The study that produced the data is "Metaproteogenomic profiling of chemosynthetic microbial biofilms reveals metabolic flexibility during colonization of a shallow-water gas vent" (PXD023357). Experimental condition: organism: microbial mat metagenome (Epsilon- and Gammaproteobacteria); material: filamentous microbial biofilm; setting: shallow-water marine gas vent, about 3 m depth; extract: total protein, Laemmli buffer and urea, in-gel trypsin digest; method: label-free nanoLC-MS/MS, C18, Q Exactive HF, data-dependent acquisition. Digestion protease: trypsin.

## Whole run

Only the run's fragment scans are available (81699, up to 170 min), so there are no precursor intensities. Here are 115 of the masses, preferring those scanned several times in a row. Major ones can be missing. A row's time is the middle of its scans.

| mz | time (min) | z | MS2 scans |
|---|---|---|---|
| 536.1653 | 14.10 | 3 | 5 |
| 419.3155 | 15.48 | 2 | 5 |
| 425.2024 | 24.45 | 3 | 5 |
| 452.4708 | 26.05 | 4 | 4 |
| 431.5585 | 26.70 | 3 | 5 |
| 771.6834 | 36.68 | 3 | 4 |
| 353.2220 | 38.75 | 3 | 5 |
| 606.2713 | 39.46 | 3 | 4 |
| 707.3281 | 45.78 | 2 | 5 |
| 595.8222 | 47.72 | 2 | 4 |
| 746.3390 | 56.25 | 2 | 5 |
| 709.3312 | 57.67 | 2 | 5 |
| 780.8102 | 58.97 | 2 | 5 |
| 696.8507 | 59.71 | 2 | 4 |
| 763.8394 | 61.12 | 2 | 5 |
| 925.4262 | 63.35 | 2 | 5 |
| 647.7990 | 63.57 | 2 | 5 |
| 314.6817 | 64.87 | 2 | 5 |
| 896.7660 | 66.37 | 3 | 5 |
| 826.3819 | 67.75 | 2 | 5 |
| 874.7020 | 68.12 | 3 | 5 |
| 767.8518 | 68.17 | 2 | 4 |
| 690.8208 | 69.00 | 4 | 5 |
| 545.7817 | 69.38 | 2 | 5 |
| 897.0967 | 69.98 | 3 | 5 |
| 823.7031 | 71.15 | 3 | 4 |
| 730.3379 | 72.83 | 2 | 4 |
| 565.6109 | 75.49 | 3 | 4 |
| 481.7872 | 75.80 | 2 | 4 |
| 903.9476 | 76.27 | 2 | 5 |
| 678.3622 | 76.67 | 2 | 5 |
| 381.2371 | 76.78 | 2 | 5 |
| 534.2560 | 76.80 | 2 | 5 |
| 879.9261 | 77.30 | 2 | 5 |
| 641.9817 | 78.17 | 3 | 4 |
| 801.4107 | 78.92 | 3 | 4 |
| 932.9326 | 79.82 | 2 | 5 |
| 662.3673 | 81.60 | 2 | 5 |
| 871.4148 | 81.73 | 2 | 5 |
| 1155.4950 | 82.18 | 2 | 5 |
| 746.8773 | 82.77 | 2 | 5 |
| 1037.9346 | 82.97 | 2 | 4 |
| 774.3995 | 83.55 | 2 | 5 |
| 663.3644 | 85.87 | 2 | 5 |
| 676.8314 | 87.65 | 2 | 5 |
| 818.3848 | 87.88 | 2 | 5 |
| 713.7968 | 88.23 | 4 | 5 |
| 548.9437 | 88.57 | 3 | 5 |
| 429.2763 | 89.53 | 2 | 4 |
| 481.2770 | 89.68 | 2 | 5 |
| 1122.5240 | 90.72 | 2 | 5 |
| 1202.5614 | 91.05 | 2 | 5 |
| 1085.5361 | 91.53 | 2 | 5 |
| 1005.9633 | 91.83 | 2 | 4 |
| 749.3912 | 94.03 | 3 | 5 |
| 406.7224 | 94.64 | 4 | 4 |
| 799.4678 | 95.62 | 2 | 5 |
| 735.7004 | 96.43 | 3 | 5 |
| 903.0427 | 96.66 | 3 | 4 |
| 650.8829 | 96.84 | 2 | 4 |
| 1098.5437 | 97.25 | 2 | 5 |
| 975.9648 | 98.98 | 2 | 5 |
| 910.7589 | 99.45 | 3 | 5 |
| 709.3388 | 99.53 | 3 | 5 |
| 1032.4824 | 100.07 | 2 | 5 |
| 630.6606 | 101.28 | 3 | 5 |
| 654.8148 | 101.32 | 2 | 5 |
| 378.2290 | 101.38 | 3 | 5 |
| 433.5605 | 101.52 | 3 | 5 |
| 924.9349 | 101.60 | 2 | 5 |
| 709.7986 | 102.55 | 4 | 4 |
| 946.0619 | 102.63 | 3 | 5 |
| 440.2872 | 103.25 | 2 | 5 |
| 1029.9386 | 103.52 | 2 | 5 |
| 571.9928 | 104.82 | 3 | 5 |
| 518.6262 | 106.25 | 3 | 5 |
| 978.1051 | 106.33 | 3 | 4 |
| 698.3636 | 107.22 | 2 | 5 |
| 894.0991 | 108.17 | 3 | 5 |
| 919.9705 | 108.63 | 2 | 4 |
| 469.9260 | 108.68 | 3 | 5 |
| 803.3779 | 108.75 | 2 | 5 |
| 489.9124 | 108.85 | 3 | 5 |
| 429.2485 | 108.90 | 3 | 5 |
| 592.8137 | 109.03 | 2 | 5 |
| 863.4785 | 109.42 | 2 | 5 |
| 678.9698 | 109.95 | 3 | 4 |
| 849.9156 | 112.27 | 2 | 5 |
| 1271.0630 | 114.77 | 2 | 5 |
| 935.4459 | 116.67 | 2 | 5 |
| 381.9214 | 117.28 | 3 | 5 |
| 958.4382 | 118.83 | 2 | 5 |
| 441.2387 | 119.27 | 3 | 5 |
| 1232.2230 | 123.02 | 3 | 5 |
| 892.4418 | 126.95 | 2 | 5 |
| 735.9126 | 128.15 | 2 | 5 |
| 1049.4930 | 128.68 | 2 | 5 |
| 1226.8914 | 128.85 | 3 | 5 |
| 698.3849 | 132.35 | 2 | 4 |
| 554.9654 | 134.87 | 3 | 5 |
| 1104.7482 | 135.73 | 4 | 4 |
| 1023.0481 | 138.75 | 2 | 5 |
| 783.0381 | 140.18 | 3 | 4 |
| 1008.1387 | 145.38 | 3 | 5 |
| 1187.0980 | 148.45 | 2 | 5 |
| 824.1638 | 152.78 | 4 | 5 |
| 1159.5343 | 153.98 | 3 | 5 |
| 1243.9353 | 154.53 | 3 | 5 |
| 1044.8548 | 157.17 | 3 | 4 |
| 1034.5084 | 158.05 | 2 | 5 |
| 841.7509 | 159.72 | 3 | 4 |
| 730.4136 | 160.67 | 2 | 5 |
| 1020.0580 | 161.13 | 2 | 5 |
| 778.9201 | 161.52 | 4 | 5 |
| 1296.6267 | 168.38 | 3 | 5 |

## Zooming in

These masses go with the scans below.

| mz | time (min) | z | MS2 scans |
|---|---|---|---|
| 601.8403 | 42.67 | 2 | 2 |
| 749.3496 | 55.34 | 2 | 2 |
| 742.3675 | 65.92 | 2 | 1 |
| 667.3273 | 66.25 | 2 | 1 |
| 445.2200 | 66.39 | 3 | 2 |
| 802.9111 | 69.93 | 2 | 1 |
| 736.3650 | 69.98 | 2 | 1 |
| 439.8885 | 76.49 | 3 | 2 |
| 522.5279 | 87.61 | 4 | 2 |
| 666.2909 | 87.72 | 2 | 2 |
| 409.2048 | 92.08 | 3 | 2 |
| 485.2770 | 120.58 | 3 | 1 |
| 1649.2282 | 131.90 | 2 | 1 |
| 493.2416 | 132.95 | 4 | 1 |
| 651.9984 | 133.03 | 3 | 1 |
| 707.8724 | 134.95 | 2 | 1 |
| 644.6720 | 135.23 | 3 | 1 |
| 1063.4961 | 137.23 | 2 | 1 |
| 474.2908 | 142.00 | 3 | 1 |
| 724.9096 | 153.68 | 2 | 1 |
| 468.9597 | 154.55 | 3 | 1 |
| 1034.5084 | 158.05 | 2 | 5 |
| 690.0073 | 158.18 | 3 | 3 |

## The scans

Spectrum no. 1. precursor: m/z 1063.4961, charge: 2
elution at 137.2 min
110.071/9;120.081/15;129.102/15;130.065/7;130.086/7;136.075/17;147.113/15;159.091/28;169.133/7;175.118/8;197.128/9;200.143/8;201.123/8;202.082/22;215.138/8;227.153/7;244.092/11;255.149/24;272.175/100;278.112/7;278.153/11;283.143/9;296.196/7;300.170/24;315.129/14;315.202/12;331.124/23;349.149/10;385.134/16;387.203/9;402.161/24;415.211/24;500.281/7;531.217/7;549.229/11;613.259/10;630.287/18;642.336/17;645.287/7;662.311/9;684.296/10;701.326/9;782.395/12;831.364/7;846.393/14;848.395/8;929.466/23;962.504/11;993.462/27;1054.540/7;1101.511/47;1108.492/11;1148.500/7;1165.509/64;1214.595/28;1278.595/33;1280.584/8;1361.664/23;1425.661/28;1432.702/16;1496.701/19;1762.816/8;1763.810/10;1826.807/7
Matches:
1. WISNEAFLGDFGM(ox)GGLHMK (0.99)
Peak assignments:
110.071/9 <imm. H>;120.081/15 <imm. F>;129.102/15 <y1-18>;130.065/7 <?>;130.086/7 <y1-17>;136.075/17 <?>;147.113/15 <y1>;159.091/28 <imm. W>;169.133/7 <?>;175.118/8 <?>;197.128/9 <?>;200.143/8 <?>;201.123/8 <int(IS)>;202.082/22 <int(SN)>;215.138/8 <?>;227.153/7 <?>;244.092/11 <int(NE)>;255.149/24 <?>;272.175/100 <a2>;278.112/7 <?>;278.153/11 <y2>;283.143/9 <?>;296.196/7 <?>;300.170/24 <b2>;315.129/14 <int(NEA)>;315.202/12 <?>;331.124/23 <int(SNE)>;349.149/10 <?>;385.134/16 <?>;387.203/9 <b3>;402.161/24 <int(SNEA)>;415.211/24 <y3>;500.281/7 <?>;531.217/7 <?>;549.229/11 <?>;613.259/10 <b5-17>;630.287/18 <b5>;642.336/17 <y6>;645.287/7 <?>;662.311/9 <?>;684.296/10 <b6-17>;701.326/9 <b6>;782.395/12 <y8-64>;831.364/7 <b7-17>;846.393/14 <y8>;848.395/8 <b7>;929.466/23 <y9-64>;962.504/11 <?>;993.462/27 <y9>;1054.540/7 <?>;1101.511/47 <y11-64>;1108.492/11 <y10>;1148.500/7 <?>;1165.509/64 <y11>;1214.595/28 <y12-64>;1278.595/33 <y12>;1280.584/8 <b11>;1361.664/23 <y13-64>;1425.661/28 <y13>;1432.702/16 <y14-64>;1496.701/19 <y14>;1762.816/8 <y17-64>;1763.810/10 <y17-64 13C>;1826.807/7 <y17>

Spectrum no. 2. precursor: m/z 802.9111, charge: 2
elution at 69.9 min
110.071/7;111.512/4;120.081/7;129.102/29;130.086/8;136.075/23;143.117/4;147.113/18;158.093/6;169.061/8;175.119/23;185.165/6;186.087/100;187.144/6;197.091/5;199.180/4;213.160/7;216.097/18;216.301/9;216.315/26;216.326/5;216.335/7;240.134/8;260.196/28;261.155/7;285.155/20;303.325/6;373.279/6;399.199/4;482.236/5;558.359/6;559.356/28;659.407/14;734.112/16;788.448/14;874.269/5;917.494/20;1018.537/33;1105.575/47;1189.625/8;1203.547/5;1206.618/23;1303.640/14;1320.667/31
Matches:
1. ANVNTSTEETNAILK (0.99)
Peak assignments:
110.071/7 <?>;111.512/4 <?>;120.081/7 <?>;129.102/29 <y1-18>;130.086/8 <y1-17>;136.075/23 <?>;143.117/4 <?>;147.113/18 <y1>;158.093/6 <a2>;169.061/8 <b2-17>;175.119/23 <?>;185.165/6 <?>;186.087/100 <b2>;187.144/6 <?>;197.091/5 <?>;199.180/4 <?>;213.160/7 <?>;216.097/18 <int(NT)>;216.301/9 <?>;216.315/26 <?>;216.326/5 <?>;216.335/7 <?>;240.134/8 <?>;260.196/28 <y2>;261.155/7 <?>;285.155/20 <b3>;303.325/6 <?>;373.279/6 <y3>;399.199/4 <b4>;482.236/5 <b5-18>;558.359/6 <y5>;559.356/28 <?>;659.407/14 <y6>;734.112/16 <?>;788.448/14 <y7>;874.269/5 <?>;917.494/20 <y8>;1018.537/33 <y9>;1105.575/47 <y10>;1189.625/8 <?>;1203.547/5 <?>;1206.618/23 <y11>;1303.640/14 <y12-17>;1320.667/31 <y12>

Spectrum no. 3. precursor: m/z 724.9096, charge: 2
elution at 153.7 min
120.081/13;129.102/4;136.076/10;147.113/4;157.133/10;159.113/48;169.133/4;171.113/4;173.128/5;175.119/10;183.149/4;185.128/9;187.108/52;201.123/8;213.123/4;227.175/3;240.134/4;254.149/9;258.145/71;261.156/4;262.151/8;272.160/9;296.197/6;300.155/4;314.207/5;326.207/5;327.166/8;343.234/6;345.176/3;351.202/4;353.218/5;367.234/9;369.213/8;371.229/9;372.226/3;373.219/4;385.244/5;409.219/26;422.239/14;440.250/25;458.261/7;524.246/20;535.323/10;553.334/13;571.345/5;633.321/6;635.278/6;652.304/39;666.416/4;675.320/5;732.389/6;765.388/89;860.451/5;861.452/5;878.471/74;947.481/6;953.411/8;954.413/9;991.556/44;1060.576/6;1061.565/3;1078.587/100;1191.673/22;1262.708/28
Matches:
1. SVALSLILQDFSR (0.99)
Peak assignments:
120.081/13 <imm. F>;129.102/4 <?>;136.076/10 <?>;147.113/4 <?>;157.133/10 <int(AL-28)>;159.113/48 <a2>;169.133/4 <?>;171.113/4 <int(VA)>;173.128/5 <int(LS-28)>;175.119/10 <y1>;183.149/4 <?>;185.128/9 <int(AL)>;187.108/52 <b2>;201.123/8 <int(LS)>;213.123/4 <?>;227.175/3 <int(LI)>;240.134/4 <b3-18>;254.149/9 <int(ALS-18)>;258.145/71 <b3>;261.156/4 <?>;262.151/8 <y2>;272.160/9 <int(ALS)>;296.197/6 <int(LSL-18)>;300.155/4 <?>;314.207/5 <int(LSL)>;326.207/5 <?>;327.166/8 <?>;343.234/6 <a4>;345.176/3 <?>;351.202/4 <?>;353.218/5 <b4-18>;367.234/9 <?>;369.213/8 <?>;371.229/9 <b4>;372.226/3 <?>;373.219/4 <?>;385.244/5 <int(ALSL)>;409.219/26 <y3>;422.239/14 <?>;440.250/25 <b5-18>;458.261/7 <b5>;524.246/20 <y4>;535.323/10 <?>;553.334/13 <b6-18>;571.345/5 <b6>;633.321/6 <?>;635.278/6 <y5-17>;652.304/39 <y5>;666.416/4 <b7-18>;675.320/5 <?>;732.389/6 <?>;765.388/89 <y6>;860.451/5 <?>;861.452/5 <y7-17>;878.471/74 <y7>;947.481/6 <?>;953.411/8 <?>;954.413/9 <?>;991.556/44 <y8>;1060.576/6 <y9-18>;1061.565/3 <y9-17>;1078.587/100 <y9>;1191.673/22 <y10>;1262.708/28 <y11>

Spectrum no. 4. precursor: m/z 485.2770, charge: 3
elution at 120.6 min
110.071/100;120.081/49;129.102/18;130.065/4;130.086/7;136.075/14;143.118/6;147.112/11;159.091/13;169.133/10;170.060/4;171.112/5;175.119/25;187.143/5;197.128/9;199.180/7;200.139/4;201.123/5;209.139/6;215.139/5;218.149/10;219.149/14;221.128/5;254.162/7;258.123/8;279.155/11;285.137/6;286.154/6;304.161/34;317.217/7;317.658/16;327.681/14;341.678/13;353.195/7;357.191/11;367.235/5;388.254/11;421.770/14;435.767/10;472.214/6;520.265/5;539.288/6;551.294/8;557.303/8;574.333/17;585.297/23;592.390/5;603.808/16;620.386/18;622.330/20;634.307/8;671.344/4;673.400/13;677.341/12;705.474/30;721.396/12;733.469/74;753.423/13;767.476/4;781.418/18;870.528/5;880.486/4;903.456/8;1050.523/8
Matches:
1. ADRELPVVWAVAK (0.99)
Peak assignments:
110.071/100 <?>;120.081/49 <?>;129.102/18 <y1-18>;130.065/4 <?>;130.086/7 <y1-17>;136.075/14 <?>;143.118/6 <?>;147.112/11 <y1>;159.091/13 <imm. W>;169.133/10 <?>;170.060/4 <?>;171.112/5 <?>;175.119/25 <?>;187.143/5 <?>;197.128/9 <?>;199.180/7 <?>;200.139/4 <y2-18>;201.123/5 <y2-17>;209.139/6 <?>;215.139/5 <?>;218.149/10 <y2>;219.149/14 <?>;221.128/5 <?>;254.162/7 <?>;258.123/8 <?>;279.155/11 <y5-17^2+>;285.137/6 <?>;286.154/6 <?>;304.161/34 <?>;317.217/7 <y3>;317.658/16 <?>;327.681/14 <?>;341.678/13 <b6^2+>;353.195/7 <?>;357.191/11 <int(VWA)>;367.235/5 <?>;388.254/11 <y4>;421.770/14 <?>;435.767/10 <?>;472.214/6 <b4>;520.265/5 <?>;539.288/6 <?>;551.294/8 <?>;557.303/8 <y5-17>;574.333/17 <y5>;585.297/23 <b5>;592.390/5 <?>;603.808/16 <?>;620.386/18 <?>;622.330/20 <?>;634.307/8 <?>;671.344/4 <?>;673.400/13 <y6>;677.341/12 <?>;705.474/30 <?>;721.396/12 <?>;733.469/74 <?>;753.423/13 <a7>;767.476/4 <?>;781.418/18 <b7>;870.528/5 <?>;880.486/4 <b8>;903.456/8 <?>;1050.523/8 <?>

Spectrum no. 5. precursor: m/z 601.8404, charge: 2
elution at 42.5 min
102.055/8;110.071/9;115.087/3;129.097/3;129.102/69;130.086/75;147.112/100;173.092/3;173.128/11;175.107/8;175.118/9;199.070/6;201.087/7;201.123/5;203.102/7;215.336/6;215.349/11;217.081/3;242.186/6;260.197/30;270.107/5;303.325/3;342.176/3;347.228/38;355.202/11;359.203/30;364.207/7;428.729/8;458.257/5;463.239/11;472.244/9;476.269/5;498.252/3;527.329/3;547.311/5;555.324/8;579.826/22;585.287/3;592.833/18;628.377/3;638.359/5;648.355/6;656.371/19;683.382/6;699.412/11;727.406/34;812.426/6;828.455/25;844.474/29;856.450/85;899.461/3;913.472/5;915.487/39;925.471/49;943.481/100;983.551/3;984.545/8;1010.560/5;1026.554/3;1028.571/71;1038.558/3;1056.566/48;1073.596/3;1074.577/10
Matches: not identified

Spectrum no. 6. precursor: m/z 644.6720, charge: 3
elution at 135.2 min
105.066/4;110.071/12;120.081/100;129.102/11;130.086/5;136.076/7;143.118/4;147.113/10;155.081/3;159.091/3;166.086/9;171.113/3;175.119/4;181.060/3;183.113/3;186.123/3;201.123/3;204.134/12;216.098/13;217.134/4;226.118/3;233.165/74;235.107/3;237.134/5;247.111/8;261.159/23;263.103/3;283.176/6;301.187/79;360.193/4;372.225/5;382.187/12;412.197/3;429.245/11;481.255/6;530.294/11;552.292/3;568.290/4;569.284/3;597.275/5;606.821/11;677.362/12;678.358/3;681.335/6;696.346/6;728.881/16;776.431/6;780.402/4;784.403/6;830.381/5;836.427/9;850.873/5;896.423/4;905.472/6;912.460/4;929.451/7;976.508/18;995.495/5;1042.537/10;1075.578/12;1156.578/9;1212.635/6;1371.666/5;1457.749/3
Matches:
1. FLSQPFHVAEVFTGAPGK (0.99)
Peak assignments:
105.066/4 <?>;110.071/12 <imm. H>;120.081/100 <imm. F>;129.102/11 <y1-18>;130.086/5 <y1-17>;136.076/7 <?>;143.118/4 <int(VA-28)>;147.113/10 <y1>;155.081/3 <int(PG)>;159.091/3 <?>;166.086/9 <?>;171.113/3 <int(VA)>;175.119/4 <?>;181.060/3 <?>;183.113/3 <int(LS-18)>;186.123/3 <y2-18>;201.123/3 <int(LS)>;204.134/12 <y2>;216.098/13 <int(SQ)>;217.134/4 <?>;226.118/3 <int(QP)>;233.165/74 <a2>;235.107/3 <?>;237.134/5 <int(HV)>;247.111/8 <?>;261.159/23 <b2>;263.103/3 <?>;283.176/6 <y3-18>;301.187/79 <y3>;360.193/4 <?>;372.225/5 <y4>;382.187/12 <int(PFH)>;412.197/3 <?>;429.245/11 <y5>;481.255/6 <int(PFHV)>;530.294/11 <y6>;552.292/3 <int(PFHVA)>;568.290/4 <?>;569.284/3 <?>;597.275/5 <?>;606.821/11 <y12^2+>;677.362/12 <y7>;678.358/3 <?>;681.335/6 <int(PFHVAE)>;696.346/6 <?>;728.881/16 <y14^2+>;776.431/6 <y8>;780.402/4 <?>;784.403/6 <y15-17^2+>;830.381/5 <?>;836.427/9 <y16^2+>;850.873/5 <?>;896.423/4 <?>;905.472/6 <y9>;912.460/4 <?>;929.451/7 <?>;976.508/18 <y10>;995.495/5 <?>;1042.537/10 <?>;1075.578/12 <y11>;1156.578/9 <b10>;1212.635/6 <y12>;1371.666/5 <?>;1457.749/3 <?>

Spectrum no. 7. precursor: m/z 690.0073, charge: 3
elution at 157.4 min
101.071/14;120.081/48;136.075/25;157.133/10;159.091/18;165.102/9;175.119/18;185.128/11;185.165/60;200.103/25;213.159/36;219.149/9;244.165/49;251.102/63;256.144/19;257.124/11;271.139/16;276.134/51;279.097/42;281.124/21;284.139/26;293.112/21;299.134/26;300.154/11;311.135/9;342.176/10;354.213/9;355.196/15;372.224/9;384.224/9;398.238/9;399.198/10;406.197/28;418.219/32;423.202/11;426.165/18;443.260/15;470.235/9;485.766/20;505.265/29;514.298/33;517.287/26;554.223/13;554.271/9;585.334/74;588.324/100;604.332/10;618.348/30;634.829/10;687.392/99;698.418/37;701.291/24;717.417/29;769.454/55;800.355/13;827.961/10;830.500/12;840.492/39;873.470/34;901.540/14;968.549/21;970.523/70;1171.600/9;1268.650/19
Matches:
1. DYFQFVPSNPWVAVGWR (0.99)
Peak assignments:
101.071/14 <imm. Q>;120.081/48 <imm. F>;136.075/25 <imm. Y>;157.133/10 <?>;159.091/18 <imm. W>;165.102/9 <?>;175.119/18 <y1>;185.128/11 <?>;185.165/60 <?>;200.103/25 <?>;213.159/36 <?>;219.149/9 <?>;244.165/49 <?>;251.102/63 <a2>;256.144/19 <int(PW-28)>;257.124/11 <?>;271.139/16 <?>;276.134/51 <int(FQ)>;279.097/42 <b2>;281.124/21 <int(PSN-18)>;284.139/26 <int(PW)>;293.112/21 <?>;299.134/26 <int(PSN)>;300.154/11 <?>;311.135/9 <?>;342.176/10 <?>;354.213/9 <?>;355.196/15 <?>;372.224/9 <?>;384.224/9 <?>;398.238/9 <?>;399.198/10 <?>;406.197/28 <?>;418.219/32 <y3>;423.202/11 <int(FQF)>;426.165/18 <b3>;443.260/15 <?>;470.235/9 <?>;485.766/20 <y8^2+>;505.265/29 <?>;514.298/33 <?>;517.287/26 <y4>;554.223/13 <b4>;554.271/9 <?>;585.334/74 <?>;588.324/100 <y5>;604.332/10 <?>;618.348/30 <?>;634.829/10 <y11^2+>;687.392/99 <y6>;698.418/37 <?>;701.291/24 <b5>;717.417/29 <?>;769.454/55 <?>;800.355/13 <b6>;827.961/10 <?>;830.500/12 <?>;840.492/39 <?>;873.470/34 <y7>;901.540/14 <?>;968.549/21 <?>;970.523/70 <y8>;1171.600/9 <y10>;1268.650/19 <y11>

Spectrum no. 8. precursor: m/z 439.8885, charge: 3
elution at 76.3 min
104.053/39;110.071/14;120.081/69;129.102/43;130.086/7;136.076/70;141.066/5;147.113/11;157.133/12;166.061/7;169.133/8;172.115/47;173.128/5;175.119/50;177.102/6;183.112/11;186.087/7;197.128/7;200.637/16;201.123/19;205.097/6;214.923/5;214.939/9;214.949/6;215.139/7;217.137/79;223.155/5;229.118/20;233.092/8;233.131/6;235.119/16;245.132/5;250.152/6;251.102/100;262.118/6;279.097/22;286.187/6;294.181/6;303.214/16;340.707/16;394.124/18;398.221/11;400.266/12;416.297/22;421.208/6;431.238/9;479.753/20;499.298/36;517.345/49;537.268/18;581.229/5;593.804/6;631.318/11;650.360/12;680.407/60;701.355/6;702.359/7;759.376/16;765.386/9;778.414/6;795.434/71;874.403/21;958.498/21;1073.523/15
Matches:
1. MLDYDYTIKR (0.99)
Peak assignments:
104.053/39 <imm. M>;110.071/14 <?>;120.081/69 <?>;129.102/43 <?>;130.086/7 <?>;136.076/70 <imm. Y>;141.066/5 <?>;147.113/11 <?>;157.133/12 <?>;166.061/7 <?>;169.133/8 <?>;172.115/47 <?>;173.128/5 <?>;175.119/50 <y1>;177.102/6 <?>;183.112/11 <?>;186.087/7 <?>;197.128/7 <int(TI-18)>;200.637/16 <?>;201.123/19 <int(LD-28)>;205.097/6 <?>;214.923/5 <?>;214.939/9 <?>;214.949/6 <?>;215.139/7 <int(TI)>;217.137/79 <a2>;223.155/5 <?>;229.118/20 <int(LD)>;233.092/8 <?>;233.131/6 <?>;235.119/16 <?>;245.132/5 <b2>;250.152/6 <?>;251.102/100 <int(DY-28)>;262.118/6 <?>;279.097/22 <int(DY)>;286.187/6 <y2-17>;294.181/6 <?>;303.214/16 <y2>;340.707/16 <y5^2+>;394.124/18 <int(DYD)>;398.221/11 <y6^2+>;400.266/12 <?>;416.297/22 <y3>;421.208/6 <?>;431.238/9 <?>;479.753/20 <y7^2+>;499.298/36 <?>;517.345/49 <y4>;537.268/18 <y8^2+>;581.229/5 <?>;593.804/6 <y9^2+>;631.318/11 <?>;650.360/12 <?>;680.407/60 <y5>;701.355/6 <?>;702.359/7 <?>;759.376/16 <?>;765.386/9 <?>;778.414/6 <y6-17>;795.434/71 <y6>;874.403/21 <?>;958.498/21 <y7>;1073.523/15 <y8>
Another precursor seems to contribute: FGGAIDGAAEHFK [z=3] - 147.113 (y1), 205.097 (b2), 262.118 (b3), 294.181 (y2), 431.238 (y3), 631.318 (y5), 702.359 (y6), 759.376 (y7), 874.403 (y8)

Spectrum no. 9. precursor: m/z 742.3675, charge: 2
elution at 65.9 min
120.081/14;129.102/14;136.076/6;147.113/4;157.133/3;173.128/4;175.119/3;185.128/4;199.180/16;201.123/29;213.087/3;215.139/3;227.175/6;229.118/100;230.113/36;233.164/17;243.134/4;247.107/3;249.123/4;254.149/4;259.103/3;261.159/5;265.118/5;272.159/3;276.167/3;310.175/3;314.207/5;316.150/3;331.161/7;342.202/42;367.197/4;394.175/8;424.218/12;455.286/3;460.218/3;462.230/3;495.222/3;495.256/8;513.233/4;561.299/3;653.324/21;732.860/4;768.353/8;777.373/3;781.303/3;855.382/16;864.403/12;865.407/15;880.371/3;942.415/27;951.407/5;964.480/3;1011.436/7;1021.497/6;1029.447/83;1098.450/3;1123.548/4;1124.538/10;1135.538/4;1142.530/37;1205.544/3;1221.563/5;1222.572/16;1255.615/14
Matches:
1. VEIISSSDGTAGGYK (0.99)
Peak assignments:
120.081/14 <?>;129.102/14 <y1-18>;136.076/6 <imm. Y>;147.113/4 <y1>;157.133/3 <?>;173.128/4 <?>;175.119/3 <?>;185.128/4 <?>;199.180/16 <int(II-28)>;201.123/29 <a2>;213.087/3 <?>;215.139/3 <int(EI-28)>;227.175/6 <int(II)>;229.118/100 <b2>;230.113/36 <int(GTA)>;233.164/17 <?>;243.134/4 <int(EI)>;247.107/3 <?>;249.123/4 <?>;254.149/4 <?>;259.103/3 <?>;261.159/5 <?>;265.118/5 <?>;272.159/3 <?>;276.167/3 <?>;310.175/3 <y2>;314.207/5 <a3>;316.150/3 <?>;331.161/7 <?>;342.202/42 <b3>;367.197/4 <y3>;394.175/8 <?>;424.218/12 <y4>;455.286/3 <b4>;460.218/3 <?>;462.230/3 <?>;495.222/3 <?>;495.256/8 <y5>;513.233/4 <?>;561.299/3 <?>;653.324/21 <y7>;732.860/4 <?>;768.353/8 <y8>;777.373/3 <?>;781.303/3 <?>;855.382/16 <y9>;864.403/12 <?>;865.407/15 <?>;880.371/3 <?>;942.415/27 <y10>;951.407/5 <?>;964.480/3 <?>;1011.436/7 <y11-18>;1021.497/6 <?>;1029.447/83 <y11>;1098.450/3 <?>;1123.548/4 <?>;1124.538/10 <?>;1135.538/4 <?>;1142.530/37 <y12>;1205.544/3 <?>;1221.563/5 <?>;1222.572/16 <?>;1255.615/14 <y13>

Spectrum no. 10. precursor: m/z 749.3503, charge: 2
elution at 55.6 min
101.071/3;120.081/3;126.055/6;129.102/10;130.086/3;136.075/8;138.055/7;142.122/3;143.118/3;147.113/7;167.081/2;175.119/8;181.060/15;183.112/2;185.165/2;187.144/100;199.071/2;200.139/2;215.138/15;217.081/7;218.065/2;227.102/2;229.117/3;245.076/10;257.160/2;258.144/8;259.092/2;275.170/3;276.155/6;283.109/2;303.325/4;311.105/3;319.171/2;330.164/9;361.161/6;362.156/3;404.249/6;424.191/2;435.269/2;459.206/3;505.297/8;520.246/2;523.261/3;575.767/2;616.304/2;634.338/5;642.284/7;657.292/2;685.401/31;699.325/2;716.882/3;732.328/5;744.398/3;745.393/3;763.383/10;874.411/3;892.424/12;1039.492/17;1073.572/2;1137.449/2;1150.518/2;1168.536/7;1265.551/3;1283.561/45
Matches:
1. TIDEFEEETKEK (0.99)
Peak assignments:
101.071/3 <?>;120.081/3 <imm. F>;126.055/6 <?>;129.102/10 <y1-18>;130.086/3 <y1-17>;136.075/8 <?>;138.055/7 <?>;142.122/3 <?>;143.118/3 <?>;147.113/7 <y1>;167.081/2 <?>;175.119/8 <?>;181.060/15 <?>;183.112/2 <?>;185.165/2 <?>;187.144/100 <a2>;199.071/2 <?>;200.139/2 <?>;215.138/15 <b2>;217.081/7 <int(DE-28)>;218.065/2 <?>;227.102/2 <?>;229.117/3 <int(ID)>;245.076/10 <int(DE)>;257.160/2 <?>;258.144/8 <y2-18>;259.092/2 <int(EE)>;275.170/3 <?>;276.155/6 <y2>;283.109/2 <?>;303.325/4 <?>;311.105/3 <?>;319.171/2 <?>;330.164/9 <b3>;361.161/6 <?>;362.156/3 <?>;404.249/6 <y3>;424.191/2 <?>;435.269/2 <?>;459.206/3 <b4>;505.297/8 <y4>;520.246/2 <y8^2+>;523.261/3 <?>;575.767/2 <y9-18^2+>;616.304/2 <?>;634.338/5 <y5>;642.284/7 <y10^2+>;657.292/2 <?>;685.401/31 <?>;699.325/2 <?>;716.882/3 <?>;732.328/5 <?>;744.398/3 <?>;745.393/3 <?>;763.383/10 <y6>;874.411/3 <y7-18>;892.424/12 <y7>;1039.492/17 <y8>;1073.572/2 <?>;1137.449/2 <?>;1150.518/2 <y9-18>;1168.536/7 <y9>;1265.551/3 <y10-18>;1283.561/45 <y10>

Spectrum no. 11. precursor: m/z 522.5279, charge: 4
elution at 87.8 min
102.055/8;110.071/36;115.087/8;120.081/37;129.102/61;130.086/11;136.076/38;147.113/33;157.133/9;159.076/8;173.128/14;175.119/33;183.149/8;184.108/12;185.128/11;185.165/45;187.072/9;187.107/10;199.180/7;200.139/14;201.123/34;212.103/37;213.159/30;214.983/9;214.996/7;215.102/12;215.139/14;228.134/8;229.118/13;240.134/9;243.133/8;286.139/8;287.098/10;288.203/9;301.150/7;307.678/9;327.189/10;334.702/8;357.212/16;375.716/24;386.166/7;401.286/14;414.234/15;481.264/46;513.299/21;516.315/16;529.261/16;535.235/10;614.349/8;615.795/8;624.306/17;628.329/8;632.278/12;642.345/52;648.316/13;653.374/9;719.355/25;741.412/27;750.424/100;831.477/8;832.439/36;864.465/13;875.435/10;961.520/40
Matches: no peptide assigned

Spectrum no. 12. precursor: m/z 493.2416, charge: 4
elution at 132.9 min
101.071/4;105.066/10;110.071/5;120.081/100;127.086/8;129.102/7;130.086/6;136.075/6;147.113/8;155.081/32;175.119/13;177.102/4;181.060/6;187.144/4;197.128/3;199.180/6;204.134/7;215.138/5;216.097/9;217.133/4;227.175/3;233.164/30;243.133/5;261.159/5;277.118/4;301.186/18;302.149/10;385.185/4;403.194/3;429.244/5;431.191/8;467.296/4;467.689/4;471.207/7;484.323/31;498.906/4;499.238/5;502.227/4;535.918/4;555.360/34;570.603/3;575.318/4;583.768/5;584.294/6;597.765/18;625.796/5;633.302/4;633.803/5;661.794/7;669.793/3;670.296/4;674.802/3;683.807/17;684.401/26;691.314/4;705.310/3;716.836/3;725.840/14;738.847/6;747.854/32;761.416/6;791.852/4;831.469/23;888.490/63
Matches:
1. FLSQPFHVAEVFTGAPGK plus a calcium ion in place of two protons (+37.947 Da), site not determined (0.40)
Peak assignments:
101.071/4 <imm. Q>;105.066/10 <?>;110.071/5 <imm. H>;120.081/100 <imm. F>;127.086/8 <?>;129.102/7 <y1-18>;130.086/6 <y1-17>;136.075/6 <?>;147.113/8 <y1>;155.081/32 <?>;175.119/13 <?>;177.102/4 <?>;181.060/6 <?>;187.144/4 <?>;197.128/3 <?>;199.180/6 <?>;204.134/7 <y2>;215.138/5 <?>;216.097/9 <?>;217.133/4 <?>;227.175/3 <?>;233.164/30 <a2>;243.133/5 <?>;261.159/5 <b2>;277.118/4 <?>;301.186/18 <y3>;302.149/10 <?>;385.185/4 <?>;403.194/3 <?>;429.244/5 <y5>;431.191/8 <?>;467.296/4 <?>;467.689/4 <?>;471.207/7 <?>;484.323/31 <?>;498.906/4 <y14^3+>;499.238/5 <y14^3+ 13C>;502.227/4 <?>;535.918/4 <?>;555.360/34 <?>;570.603/3 <y16^3+>;575.318/4 <?>;583.768/5 <?>;584.294/6 <?>;597.765/18 <b10^2+>;625.796/5 <y12^2+>;633.302/4 <?>;633.803/5 <?>;661.794/7 <?>;669.793/3 <?>;670.296/4 <?>;674.802/3 <?>;683.807/17 <?>;684.401/26 <?>;691.314/4 <?>;705.310/3 <?>;716.836/3 <?>;725.840/14 <?>;738.847/6 <y14-18^2+>;747.854/32 <y14^2+>;761.416/6 <?>;791.852/4 <?>;831.469/23 <?>;888.490/63 <?>

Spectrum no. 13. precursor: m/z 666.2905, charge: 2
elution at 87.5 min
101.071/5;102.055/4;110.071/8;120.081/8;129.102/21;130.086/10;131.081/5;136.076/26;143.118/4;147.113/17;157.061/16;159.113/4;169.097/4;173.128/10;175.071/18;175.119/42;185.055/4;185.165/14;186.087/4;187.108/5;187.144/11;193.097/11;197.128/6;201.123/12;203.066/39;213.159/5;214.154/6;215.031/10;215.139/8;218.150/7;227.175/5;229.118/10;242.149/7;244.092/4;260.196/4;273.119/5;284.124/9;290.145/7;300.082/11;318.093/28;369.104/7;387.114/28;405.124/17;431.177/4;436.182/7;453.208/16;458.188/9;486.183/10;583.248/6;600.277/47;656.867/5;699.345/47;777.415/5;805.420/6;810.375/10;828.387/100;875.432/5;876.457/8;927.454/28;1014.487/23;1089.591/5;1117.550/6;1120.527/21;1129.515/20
Matches:
1. SDDSVEVFYDR (0.99)
Peak assignments:
101.071/5 <?>;102.055/4 <imm. E>;110.071/8 <?>;120.081/8 <imm. F>;129.102/21 <?>;130.086/10 <?>;131.081/5 <?>;136.076/26 <imm. Y>;143.118/4 <?>;147.113/17 <?>;157.061/16 <?>;159.113/4 <int(SV-28)>;169.097/4 <int(SV-18)>;173.128/10 <?>;175.071/18 <a2>;175.119/42 <y1>;185.055/4 <b2-18>;185.165/14 <?>;186.087/4 <?>;187.108/5 <int(SV)>;187.144/11 <?>;193.097/11 <?>;197.128/6 <?>;201.123/12 <int(VE-28)>;203.066/39 <b2>;213.159/5 <?>;214.154/6 <?>;215.031/10 <?>;215.139/8 <?>;218.150/7 <?>;227.175/5 <?>;229.118/10 <int(VE)>;242.149/7 <?>;244.092/4 <?>;260.196/4 <?>;273.119/5 <y2-17>;284.124/9 <?>;290.145/7 <y2>;300.082/11 <b3-18>;318.093/28 <b3>;369.104/7 <?>;387.114/28 <b4-18>;405.124/17 <b4>;431.177/4 <int(DSVE)>;436.182/7 <y3-17>;453.208/16 <y3>;458.188/9 <?>;486.183/10 <b5-18>;583.248/6 <y4-17>;600.277/47 <y4>;656.867/5 <?>;699.345/47 <y5>;777.415/5 <?>;805.420/6 <?>;810.375/10 <y6-18>;828.387/100 <y6>;875.432/5 <?>;876.457/8 <?>;927.454/28 <y7>;1014.487/23 <y8>;1089.591/5 <?>;1117.550/6 <?>;1120.527/21 <?>;1129.515/20 <y9>

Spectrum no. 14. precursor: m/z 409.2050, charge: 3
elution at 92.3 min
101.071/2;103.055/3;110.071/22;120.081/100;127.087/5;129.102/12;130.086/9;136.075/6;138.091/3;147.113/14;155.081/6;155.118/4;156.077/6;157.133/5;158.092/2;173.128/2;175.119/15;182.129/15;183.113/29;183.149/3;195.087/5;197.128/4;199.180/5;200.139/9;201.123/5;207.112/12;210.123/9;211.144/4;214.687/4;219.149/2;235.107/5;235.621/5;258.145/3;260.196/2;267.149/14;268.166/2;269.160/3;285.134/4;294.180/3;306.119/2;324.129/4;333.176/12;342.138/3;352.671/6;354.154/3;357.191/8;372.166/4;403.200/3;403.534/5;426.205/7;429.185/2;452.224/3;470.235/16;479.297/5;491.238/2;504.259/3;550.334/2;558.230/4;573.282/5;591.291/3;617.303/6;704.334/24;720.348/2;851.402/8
Matches:
1. QVFFSFHGEK (0.99)
Peak assignments:
101.071/2 <a1>;103.055/3 <?>;110.071/22 <imm. H>;120.081/100 <imm. F>;127.087/5 <?>;129.102/12 <y1-18>;130.086/9 <y1-17>;136.075/6 <?>;138.091/3 <?>;147.113/14 <y1>;155.081/6 <?>;155.118/4 <?>;156.077/6 <?>;157.133/5 <?>;158.092/2 <?>;173.128/2 <?>;175.119/15 <?>;182.129/15 <?>;183.113/29 <?>;183.149/3 <?>;195.087/5 <int(HG)>;197.128/4 <?>;199.180/5 <?>;200.139/9 <a2>;201.123/5 <?>;207.112/12 <int(FS-28)>;210.123/9 <b2-18>;211.144/4 <?>;214.687/4 <?>;219.149/2 <?>;235.107/5 <int(FS)>;235.621/5 <y4^2+>;258.145/3 <y2-18>;260.196/2 <?>;267.149/14 <?>;268.166/2 <?>;269.160/3 <?>;285.134/4 <int(FH)>;294.180/3 <?>;306.119/2 <int(HGE-18)>;324.129/4 <int(HGE)>;333.176/12 <y3>;342.138/3 <?>;352.671/6 <y6^2+>;354.154/3 <int(SFH-18)>;357.191/8 <b3-18>;372.166/4 <int(SFH)>;403.200/3 <precursor-18^3+>;403.534/5 <?>;426.205/7 <y7^2+>;429.185/2 <int(SFHG)>;452.224/3 <y4-18>;470.235/16 <y4>;479.297/5 <?>;491.238/2 <?>;504.259/3 <b4-18>;550.334/2 <?>;558.230/4 <?>;573.282/5 <?>;591.291/3 <b5-18>;617.303/6 <y5>;704.334/24 <y6>;720.348/2 <?>;851.402/8 <y7>

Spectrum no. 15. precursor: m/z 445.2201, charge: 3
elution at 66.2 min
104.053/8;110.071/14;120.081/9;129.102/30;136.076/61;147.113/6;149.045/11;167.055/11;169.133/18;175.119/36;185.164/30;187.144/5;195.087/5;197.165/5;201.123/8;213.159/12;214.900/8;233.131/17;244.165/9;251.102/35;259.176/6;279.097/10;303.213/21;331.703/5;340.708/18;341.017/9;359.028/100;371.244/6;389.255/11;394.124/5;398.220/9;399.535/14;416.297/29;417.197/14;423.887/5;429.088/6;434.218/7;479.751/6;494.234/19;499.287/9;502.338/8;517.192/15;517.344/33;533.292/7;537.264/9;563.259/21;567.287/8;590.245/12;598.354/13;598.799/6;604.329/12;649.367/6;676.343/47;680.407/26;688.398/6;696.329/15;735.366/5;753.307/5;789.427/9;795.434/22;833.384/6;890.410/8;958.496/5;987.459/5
Against scan 8, the neutral mass is about 15.99 Da heavier. Shared peaks include that scan's y4, y5, y5^2+, y6, y6^2+, y7, y7^2+ and y8^2+.
Matches:
1. M(ox)LDYDYTIKR (0.99)
Peak assignments:
104.053/8 <imm. M>;110.071/14 <?>;120.081/9 <?>;129.102/30 <?>;136.076/61 <imm. Y>;147.113/6 <?>;149.045/11 <?>;167.055/11 <?>;169.133/18 <?>;175.119/36 <y1>;185.164/30 <?>;187.144/5 <?>;195.087/5 <?>;197.165/5 <?>;201.123/8 <?>;213.159/12 <?>;214.900/8 <?>;233.131/17 <a2>;244.165/9 <?>;251.102/35 <?>;259.176/6 <y4^2+>;279.097/10 <?>;303.213/21 <y2>;331.703/5 <y5-18^2+>;340.708/18 <y5^2+>;341.017/9 <?>;359.028/100 <?>;371.244/6 <?>;389.255/11 <?>;394.124/5 <int(DYD)>;398.220/9 <y6^2+>;399.535/14 <?>;416.297/29 <y3>;417.197/14 <?>;423.887/5 <precursor-64^3+>;429.088/6 <?>;434.218/7 <?>;479.751/6 <y7^2+>;494.234/19 <?>;499.287/9 <?>;502.338/8 <?>;517.192/15 <?>;517.344/33 <y4>;533.292/7 <?>;537.264/9 <y8^2+>;563.259/21 <?>;567.287/8 <?>;590.245/12 <b5-64>;598.354/13 <?>;598.799/6 <?>;604.329/12 <?>;649.367/6 <?>;676.343/47 <?>;680.407/26 <y5>;688.398/6 <?>;696.329/15 <?>;735.366/5 <?>;753.307/5 <b6-64>;789.427/9 <?>;795.434/22 <y6>;833.384/6 <?>;890.410/8 <?>;958.496/5 <y7>;987.459/5 <?>

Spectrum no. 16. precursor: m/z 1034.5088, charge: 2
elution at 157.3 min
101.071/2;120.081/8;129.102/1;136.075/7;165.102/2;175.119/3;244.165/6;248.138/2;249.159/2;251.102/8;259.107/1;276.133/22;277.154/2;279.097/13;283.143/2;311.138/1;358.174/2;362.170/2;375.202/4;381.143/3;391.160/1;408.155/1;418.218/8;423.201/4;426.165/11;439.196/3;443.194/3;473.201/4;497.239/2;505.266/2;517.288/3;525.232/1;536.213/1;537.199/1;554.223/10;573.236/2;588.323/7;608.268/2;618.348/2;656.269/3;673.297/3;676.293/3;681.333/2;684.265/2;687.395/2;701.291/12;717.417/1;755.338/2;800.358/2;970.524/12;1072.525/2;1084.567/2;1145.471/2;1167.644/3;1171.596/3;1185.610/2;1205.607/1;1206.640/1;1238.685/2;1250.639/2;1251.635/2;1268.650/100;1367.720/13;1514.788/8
The same neutral mass as scan 7, in a different charge state and at about the same time. Recurring here: scan 7's y1, y3, y4, y5, y6, y8, y10 and y11.
Matches:
1. DYFQFVPSNPWVAVGWR (0.99)
Peak assignments:
101.071/2 <imm. Q>;120.081/8 <imm. F>;129.102/1 <?>;136.075/7 <imm. Y>;165.102/2 <?>;175.119/3 <y1>;244.165/6 <?>;248.138/2 <int(FQ-28)>;249.159/2 <?>;251.102/8 <a2>;259.107/1 <?>;276.133/22 <int(FQ)>;277.154/2 <?>;279.097/13 <b2>;283.143/2 <int(YF-28)>;311.138/1 <int(YF)>;358.174/2 <?>;362.170/2 <?>;375.202/4 <int(QFV)>;381.143/3 <?>;391.160/1 <?>;408.155/1 <b3-18>;418.218/8 <y3>;423.201/4 <int(FQF)>;426.165/11 <b3>;439.196/3 <int(YFQ)>;443.194/3 <?>;473.201/4 <?>;497.239/2 <?>;505.266/2 <?>;517.288/3 <y4>;525.232/1 <?>;536.213/1 <b4-18>;537.199/1 <b4-17>;554.223/10 <b4>;573.236/2 <?>;588.323/7 <y5>;608.268/2 <?>;618.348/2 <?>;656.269/3 <?>;673.297/3 <a5>;676.293/3 <?>;681.333/2 <int(PSNPWV)>;684.265/2 <b5-17>;687.395/2 <y6>;701.291/12 <b5>;717.417/1 <?>;755.338/2 <?>;800.358/2 <b6>;970.524/12 <y8>;1072.525/2 <?>;1084.567/2 <y9>;1145.471/2 <?>;1167.644/3 <?>;1171.596/3 <y10>;1185.610/2 <?>;1205.607/1 <?>;1206.640/1 <?>;1238.685/2 <?>;1250.639/2 <y11-18>;1251.635/2 <y11-18 13C>;1268.650/100 <y11>;1367.720/13 <y12>;1514.788/8 <y13>

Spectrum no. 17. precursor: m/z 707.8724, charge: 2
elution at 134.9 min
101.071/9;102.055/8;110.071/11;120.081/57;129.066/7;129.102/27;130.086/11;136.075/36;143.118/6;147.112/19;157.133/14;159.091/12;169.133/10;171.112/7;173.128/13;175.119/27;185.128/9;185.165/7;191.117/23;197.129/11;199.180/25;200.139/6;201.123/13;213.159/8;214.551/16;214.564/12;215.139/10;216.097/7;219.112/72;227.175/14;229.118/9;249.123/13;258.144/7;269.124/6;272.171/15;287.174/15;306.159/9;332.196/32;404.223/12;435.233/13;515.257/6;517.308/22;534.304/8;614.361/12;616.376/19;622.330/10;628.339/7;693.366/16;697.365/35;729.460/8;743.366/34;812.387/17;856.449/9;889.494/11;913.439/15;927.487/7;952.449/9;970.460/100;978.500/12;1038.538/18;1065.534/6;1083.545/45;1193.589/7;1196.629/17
Matches:
1. FALLGTDYVYPR (0.99)
Peak assignments:
101.071/9 <?>;102.055/8 <?>;110.071/11 <?>;120.081/57 <imm. F>;129.066/7 <?>;129.102/27 <?>;130.086/11 <?>;136.075/36 <imm. Y>;143.118/6 <int(LG-28)>;147.112/19 <?>;157.133/14 <int(AL-28)>;159.091/12 <?>;169.133/10 <?>;171.112/7 <int(LG)>;173.128/13 <?>;175.119/27 <y1>;185.128/9 <int(AL)>;185.165/7 <?>;191.117/23 <a2>;197.129/11 <?>;199.180/25 <int(LL-28)>;200.139/6 <?>;201.123/13 <?>;213.159/8 <?>;214.551/16 <?>;214.564/12 <?>;215.139/10 <?>;216.097/7 <?>;219.112/72 <b2>;227.175/14 <int(LL)>;229.118/9 <?>;249.123/13 <?>;258.144/7 <?>;269.124/6 <?>;272.171/15 <y2>;287.174/15 <?>;306.159/9 <?>;332.196/32 <b3>;404.223/12 <?>;435.233/13 <y3>;515.257/6 <?>;517.308/22 <?>;534.304/8 <y4>;614.361/12 <?>;616.376/19 <?>;622.330/10 <?>;628.339/7 <?>;693.366/16 <?>;697.365/35 <y5>;729.460/8 <?>;743.366/34 <?>;812.387/17 <y6>;856.449/9 <?>;889.494/11 <?>;913.439/15 <y7>;927.487/7 <?>;952.449/9 <y8-18>;970.460/100 <y8>;978.500/12 <?>;1038.538/18 <?>;1065.534/6 <y9-18>;1083.545/45 <y9>;1193.589/7 <?>;1196.629/17 <y10>

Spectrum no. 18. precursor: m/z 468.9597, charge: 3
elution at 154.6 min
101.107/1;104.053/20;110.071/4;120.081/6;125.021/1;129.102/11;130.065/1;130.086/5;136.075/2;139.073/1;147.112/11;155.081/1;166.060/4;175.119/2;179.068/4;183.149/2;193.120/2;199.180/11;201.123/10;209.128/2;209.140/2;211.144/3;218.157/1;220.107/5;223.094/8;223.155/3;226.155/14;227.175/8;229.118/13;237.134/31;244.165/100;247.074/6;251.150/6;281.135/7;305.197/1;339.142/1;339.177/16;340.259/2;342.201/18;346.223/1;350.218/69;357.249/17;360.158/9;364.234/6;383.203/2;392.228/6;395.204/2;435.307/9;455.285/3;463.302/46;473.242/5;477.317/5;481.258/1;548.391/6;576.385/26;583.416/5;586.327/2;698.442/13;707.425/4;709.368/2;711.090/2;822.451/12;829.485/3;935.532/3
Matches:
1. VHLIIMDLLIPK (0.99)
Peak assignments:
101.107/1 <imm. K>;104.053/20 <imm. M>;110.071/4 <imm. H>;120.081/6 <?>;125.021/1 <?>;129.102/11 <y1-18>;130.065/1 <?>;130.086/5 <y1-17>;136.075/2 <?>;139.073/1 <?>;147.112/11 <y1>;155.081/1 <?>;166.060/4 <?>;175.119/2 <?>;179.068/4 <?>;183.149/2 <int(IP-28)>;193.120/2 <?>;199.180/11 <int(LI-28)>;201.123/10 <int(DL-28)>;209.128/2 <?>;209.140/2 <a2>;211.144/3 <int(IP)>;218.157/1 <?>;220.107/5 <?>;223.094/8 <?>;223.155/3 <int(HL-28)>;226.155/14 <y2-18>;227.175/8 <int(LI)>;229.118/13 <int(DL)>;237.134/31 <b2>;244.165/100 <y2>;247.074/6 <int(MD)>;251.150/6 <int(HL)>;281.135/7 <?>;305.197/1 <?>;339.142/1 <?>;339.177/16 <?>;340.259/2 <int(LII)>;342.201/18 <int(DLL)>;346.223/1 <?>;350.218/69 <b3>;357.249/17 <y3>;360.158/9 <int(IMD)>;364.234/6 <int(HLI)>;383.203/2 <?>;392.228/6 <?>;395.204/2 <?>;435.307/9 <a4>;455.285/3 <int(DLLI)>;463.302/46 <b4>;473.242/5 <int(IIMD)>;477.317/5 <int(HLII)>;481.258/1 <?>;548.391/6 <a5>;576.385/26 <b5>;583.416/5 <y5>;586.327/2 <?>;698.442/13 <y6>;707.425/4 <b6>;709.368/2 <?>;711.090/2 <?>;822.451/12 <b7>;829.485/3 <y7>;935.532/3 <b8>

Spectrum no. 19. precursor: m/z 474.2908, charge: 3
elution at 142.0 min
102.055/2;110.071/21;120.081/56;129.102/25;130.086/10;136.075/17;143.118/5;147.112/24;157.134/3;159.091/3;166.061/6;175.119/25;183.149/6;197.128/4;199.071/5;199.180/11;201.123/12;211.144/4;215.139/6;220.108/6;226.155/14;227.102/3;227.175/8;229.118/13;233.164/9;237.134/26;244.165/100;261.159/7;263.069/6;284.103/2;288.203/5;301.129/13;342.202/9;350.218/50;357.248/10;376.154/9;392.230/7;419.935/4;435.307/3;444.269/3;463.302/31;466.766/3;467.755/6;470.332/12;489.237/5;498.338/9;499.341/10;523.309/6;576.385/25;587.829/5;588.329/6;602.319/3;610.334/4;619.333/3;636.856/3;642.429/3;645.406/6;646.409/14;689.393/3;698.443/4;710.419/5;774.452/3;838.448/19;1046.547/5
Relative to scan 18, the neutral mass is about 15.99 Da heavier. Recurring here: scan 18's b2, b3, b4, b5, y1, y2, y3 and y6. Moved by the same mass: that scan's b7 to 838.448.
Matches:
1. VHLIIM(ox)DLLIPK (0.99)
Peak assignments:
102.055/2 <?>;110.071/21 <imm. H>;120.081/56 <?>;129.102/25 <y1-18>;130.086/10 <y1-17>;136.075/17 <?>;143.118/5 <?>;147.112/24 <y1>;157.134/3 <?>;159.091/3 <?>;166.061/6 <?>;175.119/25 <?>;183.149/6 <int(IP-28)>;197.128/4 <?>;199.071/5 <?>;199.180/11 <int(LI-28)>;201.123/12 <int(DL-28)>;211.144/4 <int(IP)>;215.139/6 <?>;220.108/6 <?>;226.155/14 <y2-18>;227.102/3 <?>;227.175/8 <int(LI)>;229.118/13 <int(DL)>;233.164/9 <?>;237.134/26 <b2>;244.165/100 <y2>;261.159/7 <?>;263.069/6 <int(M(ox)D)>;284.103/2 <?>;288.203/5 <?>;301.129/13 <?>;342.202/9 <int(DLL)>;350.218/50 <b3>;357.248/10 <y3>;376.154/9 <int(IM(ox)D)>;392.230/7 <?>;419.935/4 <?>;435.307/3 <a4>;444.269/3 <?>;463.302/31 <b4>;466.766/3 <?>;467.755/6 <?>;470.332/12 <y4>;489.237/5 <int(IIM(ox)D)>;498.338/9 <?>;499.341/10 <?>;523.309/6 <?>;576.385/25 <b5>;587.829/5 <?>;588.329/6 <?>;602.319/3 <?>;610.334/4 <?>;619.333/3 <?>;636.856/3 <?>;642.429/3 <?>;645.406/6 <?>;646.409/14 <?>;689.393/3 <?>;698.443/4 <y6>;710.419/5 <?>;774.452/3 <b7-64>;838.448/19 <b7>;1046.547/5 <?>

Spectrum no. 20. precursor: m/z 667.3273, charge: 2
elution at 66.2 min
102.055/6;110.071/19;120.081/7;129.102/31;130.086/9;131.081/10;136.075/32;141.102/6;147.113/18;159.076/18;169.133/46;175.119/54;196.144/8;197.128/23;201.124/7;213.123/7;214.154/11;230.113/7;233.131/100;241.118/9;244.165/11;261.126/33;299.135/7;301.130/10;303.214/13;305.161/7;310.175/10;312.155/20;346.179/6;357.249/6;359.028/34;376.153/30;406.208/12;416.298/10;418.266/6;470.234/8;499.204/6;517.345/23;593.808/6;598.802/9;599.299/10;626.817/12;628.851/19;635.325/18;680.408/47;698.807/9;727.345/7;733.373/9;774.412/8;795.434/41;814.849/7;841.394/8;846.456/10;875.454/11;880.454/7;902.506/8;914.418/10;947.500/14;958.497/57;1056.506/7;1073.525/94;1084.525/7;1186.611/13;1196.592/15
Same neutral mass as scan 15, in a different charge state and at about the same time. The peaks in common include scan 15's y1, y2, y3, y4, y5, y6 and y7.
Matches:
1. M(ox)LDYDYTIKR (0.99)
Peak assignments:
102.055/6 <?>;110.071/19 <?>;120.081/7 <?>;129.102/31 <?>;130.086/9 <?>;131.081/10 <?>;136.075/32 <imm. Y>;141.102/6 <?>;147.113/18 <?>;159.076/18 <?>;169.133/46 <?>;175.119/54 <y1>;196.144/8 <?>;197.128/23 <b2-64>;201.124/7 <?>;213.123/7 <?>;214.154/11 <?>;230.113/7 <?>;233.131/100 <a2>;241.118/9 <?>;244.165/11 <?>;261.126/33 <b2>;299.135/7 <?>;301.130/10 <?>;303.214/13 <y2>;305.161/7 <?>;310.175/10 <?>;312.155/20 <b3-64>;346.179/6 <?>;357.249/6 <?>;359.028/34 <?>;376.153/30 <b3>;406.208/12 <?>;416.298/10 <y3>;418.266/6 <?>;470.234/8 <?>;499.204/6 <?>;517.345/23 <y4>;593.808/6 <y9^2+>;598.802/9 <?>;599.299/10 <?>;626.817/12 <?>;628.851/19 <?>;635.325/18 <precursor-64^2+>;680.408/47 <y5>;698.807/9 <?>;727.345/7 <?>;733.373/9 <?>;774.412/8 <?>;795.434/41 <y6>;814.849/7 <?>;841.394/8 <?>;846.456/10 <?>;875.454/11 <?>;880.454/7 <?>;902.506/8 <?>;914.418/10 <?>;947.500/14 <?>;958.497/57 <y7>;1056.506/7 <y8-17>;1073.525/94 <y8>;1084.525/7 <?>;1186.611/13 <y9>;1196.592/15 <?>

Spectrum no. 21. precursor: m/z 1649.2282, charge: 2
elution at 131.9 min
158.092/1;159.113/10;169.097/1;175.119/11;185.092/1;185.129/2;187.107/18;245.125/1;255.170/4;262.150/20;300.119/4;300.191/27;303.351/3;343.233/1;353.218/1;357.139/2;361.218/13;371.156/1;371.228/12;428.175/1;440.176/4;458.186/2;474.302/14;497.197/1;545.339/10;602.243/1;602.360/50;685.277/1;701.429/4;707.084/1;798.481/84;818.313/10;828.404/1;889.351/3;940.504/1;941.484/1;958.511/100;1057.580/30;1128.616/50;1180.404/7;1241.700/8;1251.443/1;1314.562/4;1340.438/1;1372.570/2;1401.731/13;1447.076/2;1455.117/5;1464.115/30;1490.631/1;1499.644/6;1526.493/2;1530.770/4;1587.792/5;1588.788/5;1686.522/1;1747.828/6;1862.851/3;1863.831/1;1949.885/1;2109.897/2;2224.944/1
Matches:
1. SVIAPSN(deam)GTGSTDC(cam)SDC(cam)GEC(cam)IAVC(cam)PVGALVSR (0.90)
Peak assignments:
158.092/1 <y1-17>;159.113/10 <a2>;169.097/1 <b2-18>;175.119/11 <y1>;185.092/1 <int(PS)>;185.129/2 <int(IA)>;187.107/18 <b2>;245.125/1 <y2-17>;255.170/4 <?>;262.150/20 <y2>;300.119/4 <int(PSN(deam))>;300.191/27 <b3>;303.351/3 <?>;343.233/1 <a4>;353.218/1 <b4-18>;357.139/2 <int(PSN(deam)G)>;361.218/13 <y3>;371.156/1 <int(APSN(deam))>;371.228/12 <b4>;428.175/1 <?>;440.176/4 <?>;458.186/2 <int(PSN(deam)GT)>;474.302/14 <y4>;497.197/1 <?>;545.339/10 <y5>;602.243/1 <?>;602.360/50 <y6>;685.277/1 <?>;701.429/4 <y7>;707.084/1 <?>;798.481/84 <y8>;818.313/10 <?>;828.404/1 <b9>;889.351/3 <?>;940.504/1 <y9-18>;941.484/1 <y9-17>;958.511/100 <y9>;1057.580/30 <y10>;1128.616/50 <y11>;1180.404/7 <?>;1241.700/8 <y12>;1251.443/1 <?>;1314.562/4 <y25^2+>;1340.438/1 <?>;1372.570/2 <?>;1401.731/13 <y13>;1447.076/2 <?>;1455.117/5 <y28-18^2+>;1464.115/30 <y28^2+>;1490.631/1 <y29-18^2+>;1499.644/6 <y29^2+>;1526.493/2 <?>;1530.770/4 <y14>;1587.792/5 <y15>;1588.788/5 <y15 13C>;1686.522/1 <?>;1747.828/6 <y16>;1862.851/3 <y17>;1863.831/1 <?>;1949.885/1 <y18>;2109.897/2 <y19>;2224.944/1 <y20>

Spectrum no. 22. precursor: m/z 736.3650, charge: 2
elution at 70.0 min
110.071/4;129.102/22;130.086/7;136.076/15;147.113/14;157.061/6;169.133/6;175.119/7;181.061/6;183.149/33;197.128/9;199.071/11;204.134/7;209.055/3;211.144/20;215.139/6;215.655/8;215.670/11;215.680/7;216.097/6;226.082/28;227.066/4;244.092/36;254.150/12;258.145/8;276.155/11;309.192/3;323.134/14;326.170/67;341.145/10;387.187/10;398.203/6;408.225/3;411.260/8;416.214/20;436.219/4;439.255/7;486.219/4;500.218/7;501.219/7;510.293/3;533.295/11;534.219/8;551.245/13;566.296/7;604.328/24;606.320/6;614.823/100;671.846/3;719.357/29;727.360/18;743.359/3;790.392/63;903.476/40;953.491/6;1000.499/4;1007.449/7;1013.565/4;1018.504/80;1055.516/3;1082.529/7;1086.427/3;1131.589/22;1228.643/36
Matches:
1. ENPLDIADAKEEK (0.99)
Peak assignments:
110.071/4 <?>;129.102/22 <y1-18>;130.086/7 <y1-17>;136.076/15 <?>;147.113/14 <y1>;157.061/6 <?>;169.133/6 <?>;175.119/7 <?>;181.061/6 <?>;183.149/33 <int(PL-28)>;197.128/9 <?>;199.071/11 <?>;204.134/7 <?>;209.055/3 <?>;211.144/20 <int(PL)>;215.139/6 <?>;215.655/8 <?>;215.670/11 <?>;215.680/7 <?>;216.097/6 <a2>;226.082/28 <b2-18>;227.066/4 <b2-17>;244.092/36 <b2>;254.150/12 <?>;258.145/8 <y2-18>;276.155/11 <y2>;309.192/3 <?>;323.134/14 <b3-18>;326.170/67 <int(PLD)>;341.145/10 <b3>;387.187/10 <y3-18>;398.203/6 <?>;408.225/3 <?>;411.260/8 <?>;416.214/20 <?>;436.219/4 <b4-18>;439.255/7 <int(PLDI)>;486.219/4 <?>;500.218/7 <?>;501.219/7 <?>;510.293/3 <int(PLDIA)>;533.295/11 <y4>;534.219/8 <?>;551.245/13 <b5-18>;566.296/7 <y10^2+>;604.328/24 <y5>;606.320/6 <?>;614.823/100 <y11^2+>;671.846/3 <y12^2+>;719.357/29 <y6>;727.360/18 <precursor-18^2+>;743.359/3 <?>;790.392/63 <y7>;903.476/40 <y8>;953.491/6 <?>;1000.499/4 <y9-18>;1007.449/7 <?>;1013.565/4 <?>;1018.504/80 <y9>;1055.516/3 <?>;1082.529/7 <?>;1086.427/3 <?>;1131.589/22 <y10>;1228.643/36 <y11>

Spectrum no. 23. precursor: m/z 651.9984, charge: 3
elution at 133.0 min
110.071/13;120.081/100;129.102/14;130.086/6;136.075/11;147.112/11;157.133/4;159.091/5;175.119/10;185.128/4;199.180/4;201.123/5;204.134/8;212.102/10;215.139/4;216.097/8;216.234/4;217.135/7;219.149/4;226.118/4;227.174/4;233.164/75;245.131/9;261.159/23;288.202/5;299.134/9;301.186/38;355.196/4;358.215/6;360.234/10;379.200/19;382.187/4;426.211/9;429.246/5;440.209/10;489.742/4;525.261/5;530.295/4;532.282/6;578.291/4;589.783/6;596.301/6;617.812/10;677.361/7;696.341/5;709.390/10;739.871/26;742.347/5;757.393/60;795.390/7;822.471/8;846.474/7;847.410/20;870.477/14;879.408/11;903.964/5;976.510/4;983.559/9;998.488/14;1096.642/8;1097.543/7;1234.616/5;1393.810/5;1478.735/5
Matches: unassigned

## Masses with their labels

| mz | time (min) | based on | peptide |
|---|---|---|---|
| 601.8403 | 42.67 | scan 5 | unknown |
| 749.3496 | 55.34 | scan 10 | TIDEFEEETKEK |
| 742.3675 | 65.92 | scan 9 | VEIISSSDGTAGGYK |
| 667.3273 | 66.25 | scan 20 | M(ox)LDYDYTIKR |
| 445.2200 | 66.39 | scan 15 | M(ox)LDYDYTIKR |
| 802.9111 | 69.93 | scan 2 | ANVNTSTEETNAILK |
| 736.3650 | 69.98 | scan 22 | ENPLDIADAKEEK |
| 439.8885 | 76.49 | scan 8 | MLDYDYTIKR |
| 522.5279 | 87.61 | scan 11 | unknown |
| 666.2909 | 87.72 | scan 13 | SDDSVEVFYDR |
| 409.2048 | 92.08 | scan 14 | QVFFSFHGEK |
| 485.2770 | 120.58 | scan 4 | ADRELPVVWAVAK |
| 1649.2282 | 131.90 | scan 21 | SVIAPSN(deam)GTGSTDC(cam)SDC(cam)GEC(cam)IAVC(cam)PVGALVSR |
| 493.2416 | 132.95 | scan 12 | FLSQPFHVAEVFTGAPGK, carrying a calcium ion in place of two protons (+37.947 Da) at an undetermined site (only a guess) |
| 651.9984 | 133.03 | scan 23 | unknown |
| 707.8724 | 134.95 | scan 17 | FALLGTDYVYPR |
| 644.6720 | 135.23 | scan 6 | FLSQPFHVAEVFTGAPGK |
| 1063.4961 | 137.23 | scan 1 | WISNEAFLGDFGM(ox)GGLHMK |
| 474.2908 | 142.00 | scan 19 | VHLIIM(ox)DLLIPK |
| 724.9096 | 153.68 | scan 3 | SVALSLILQDFSR |
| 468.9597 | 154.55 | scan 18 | VHLIIMDLLIPK |
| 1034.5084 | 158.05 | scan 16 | DYFQFVPSNPWVAVGWR |
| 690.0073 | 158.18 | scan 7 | DYFQFVPSNPWVAVGWR |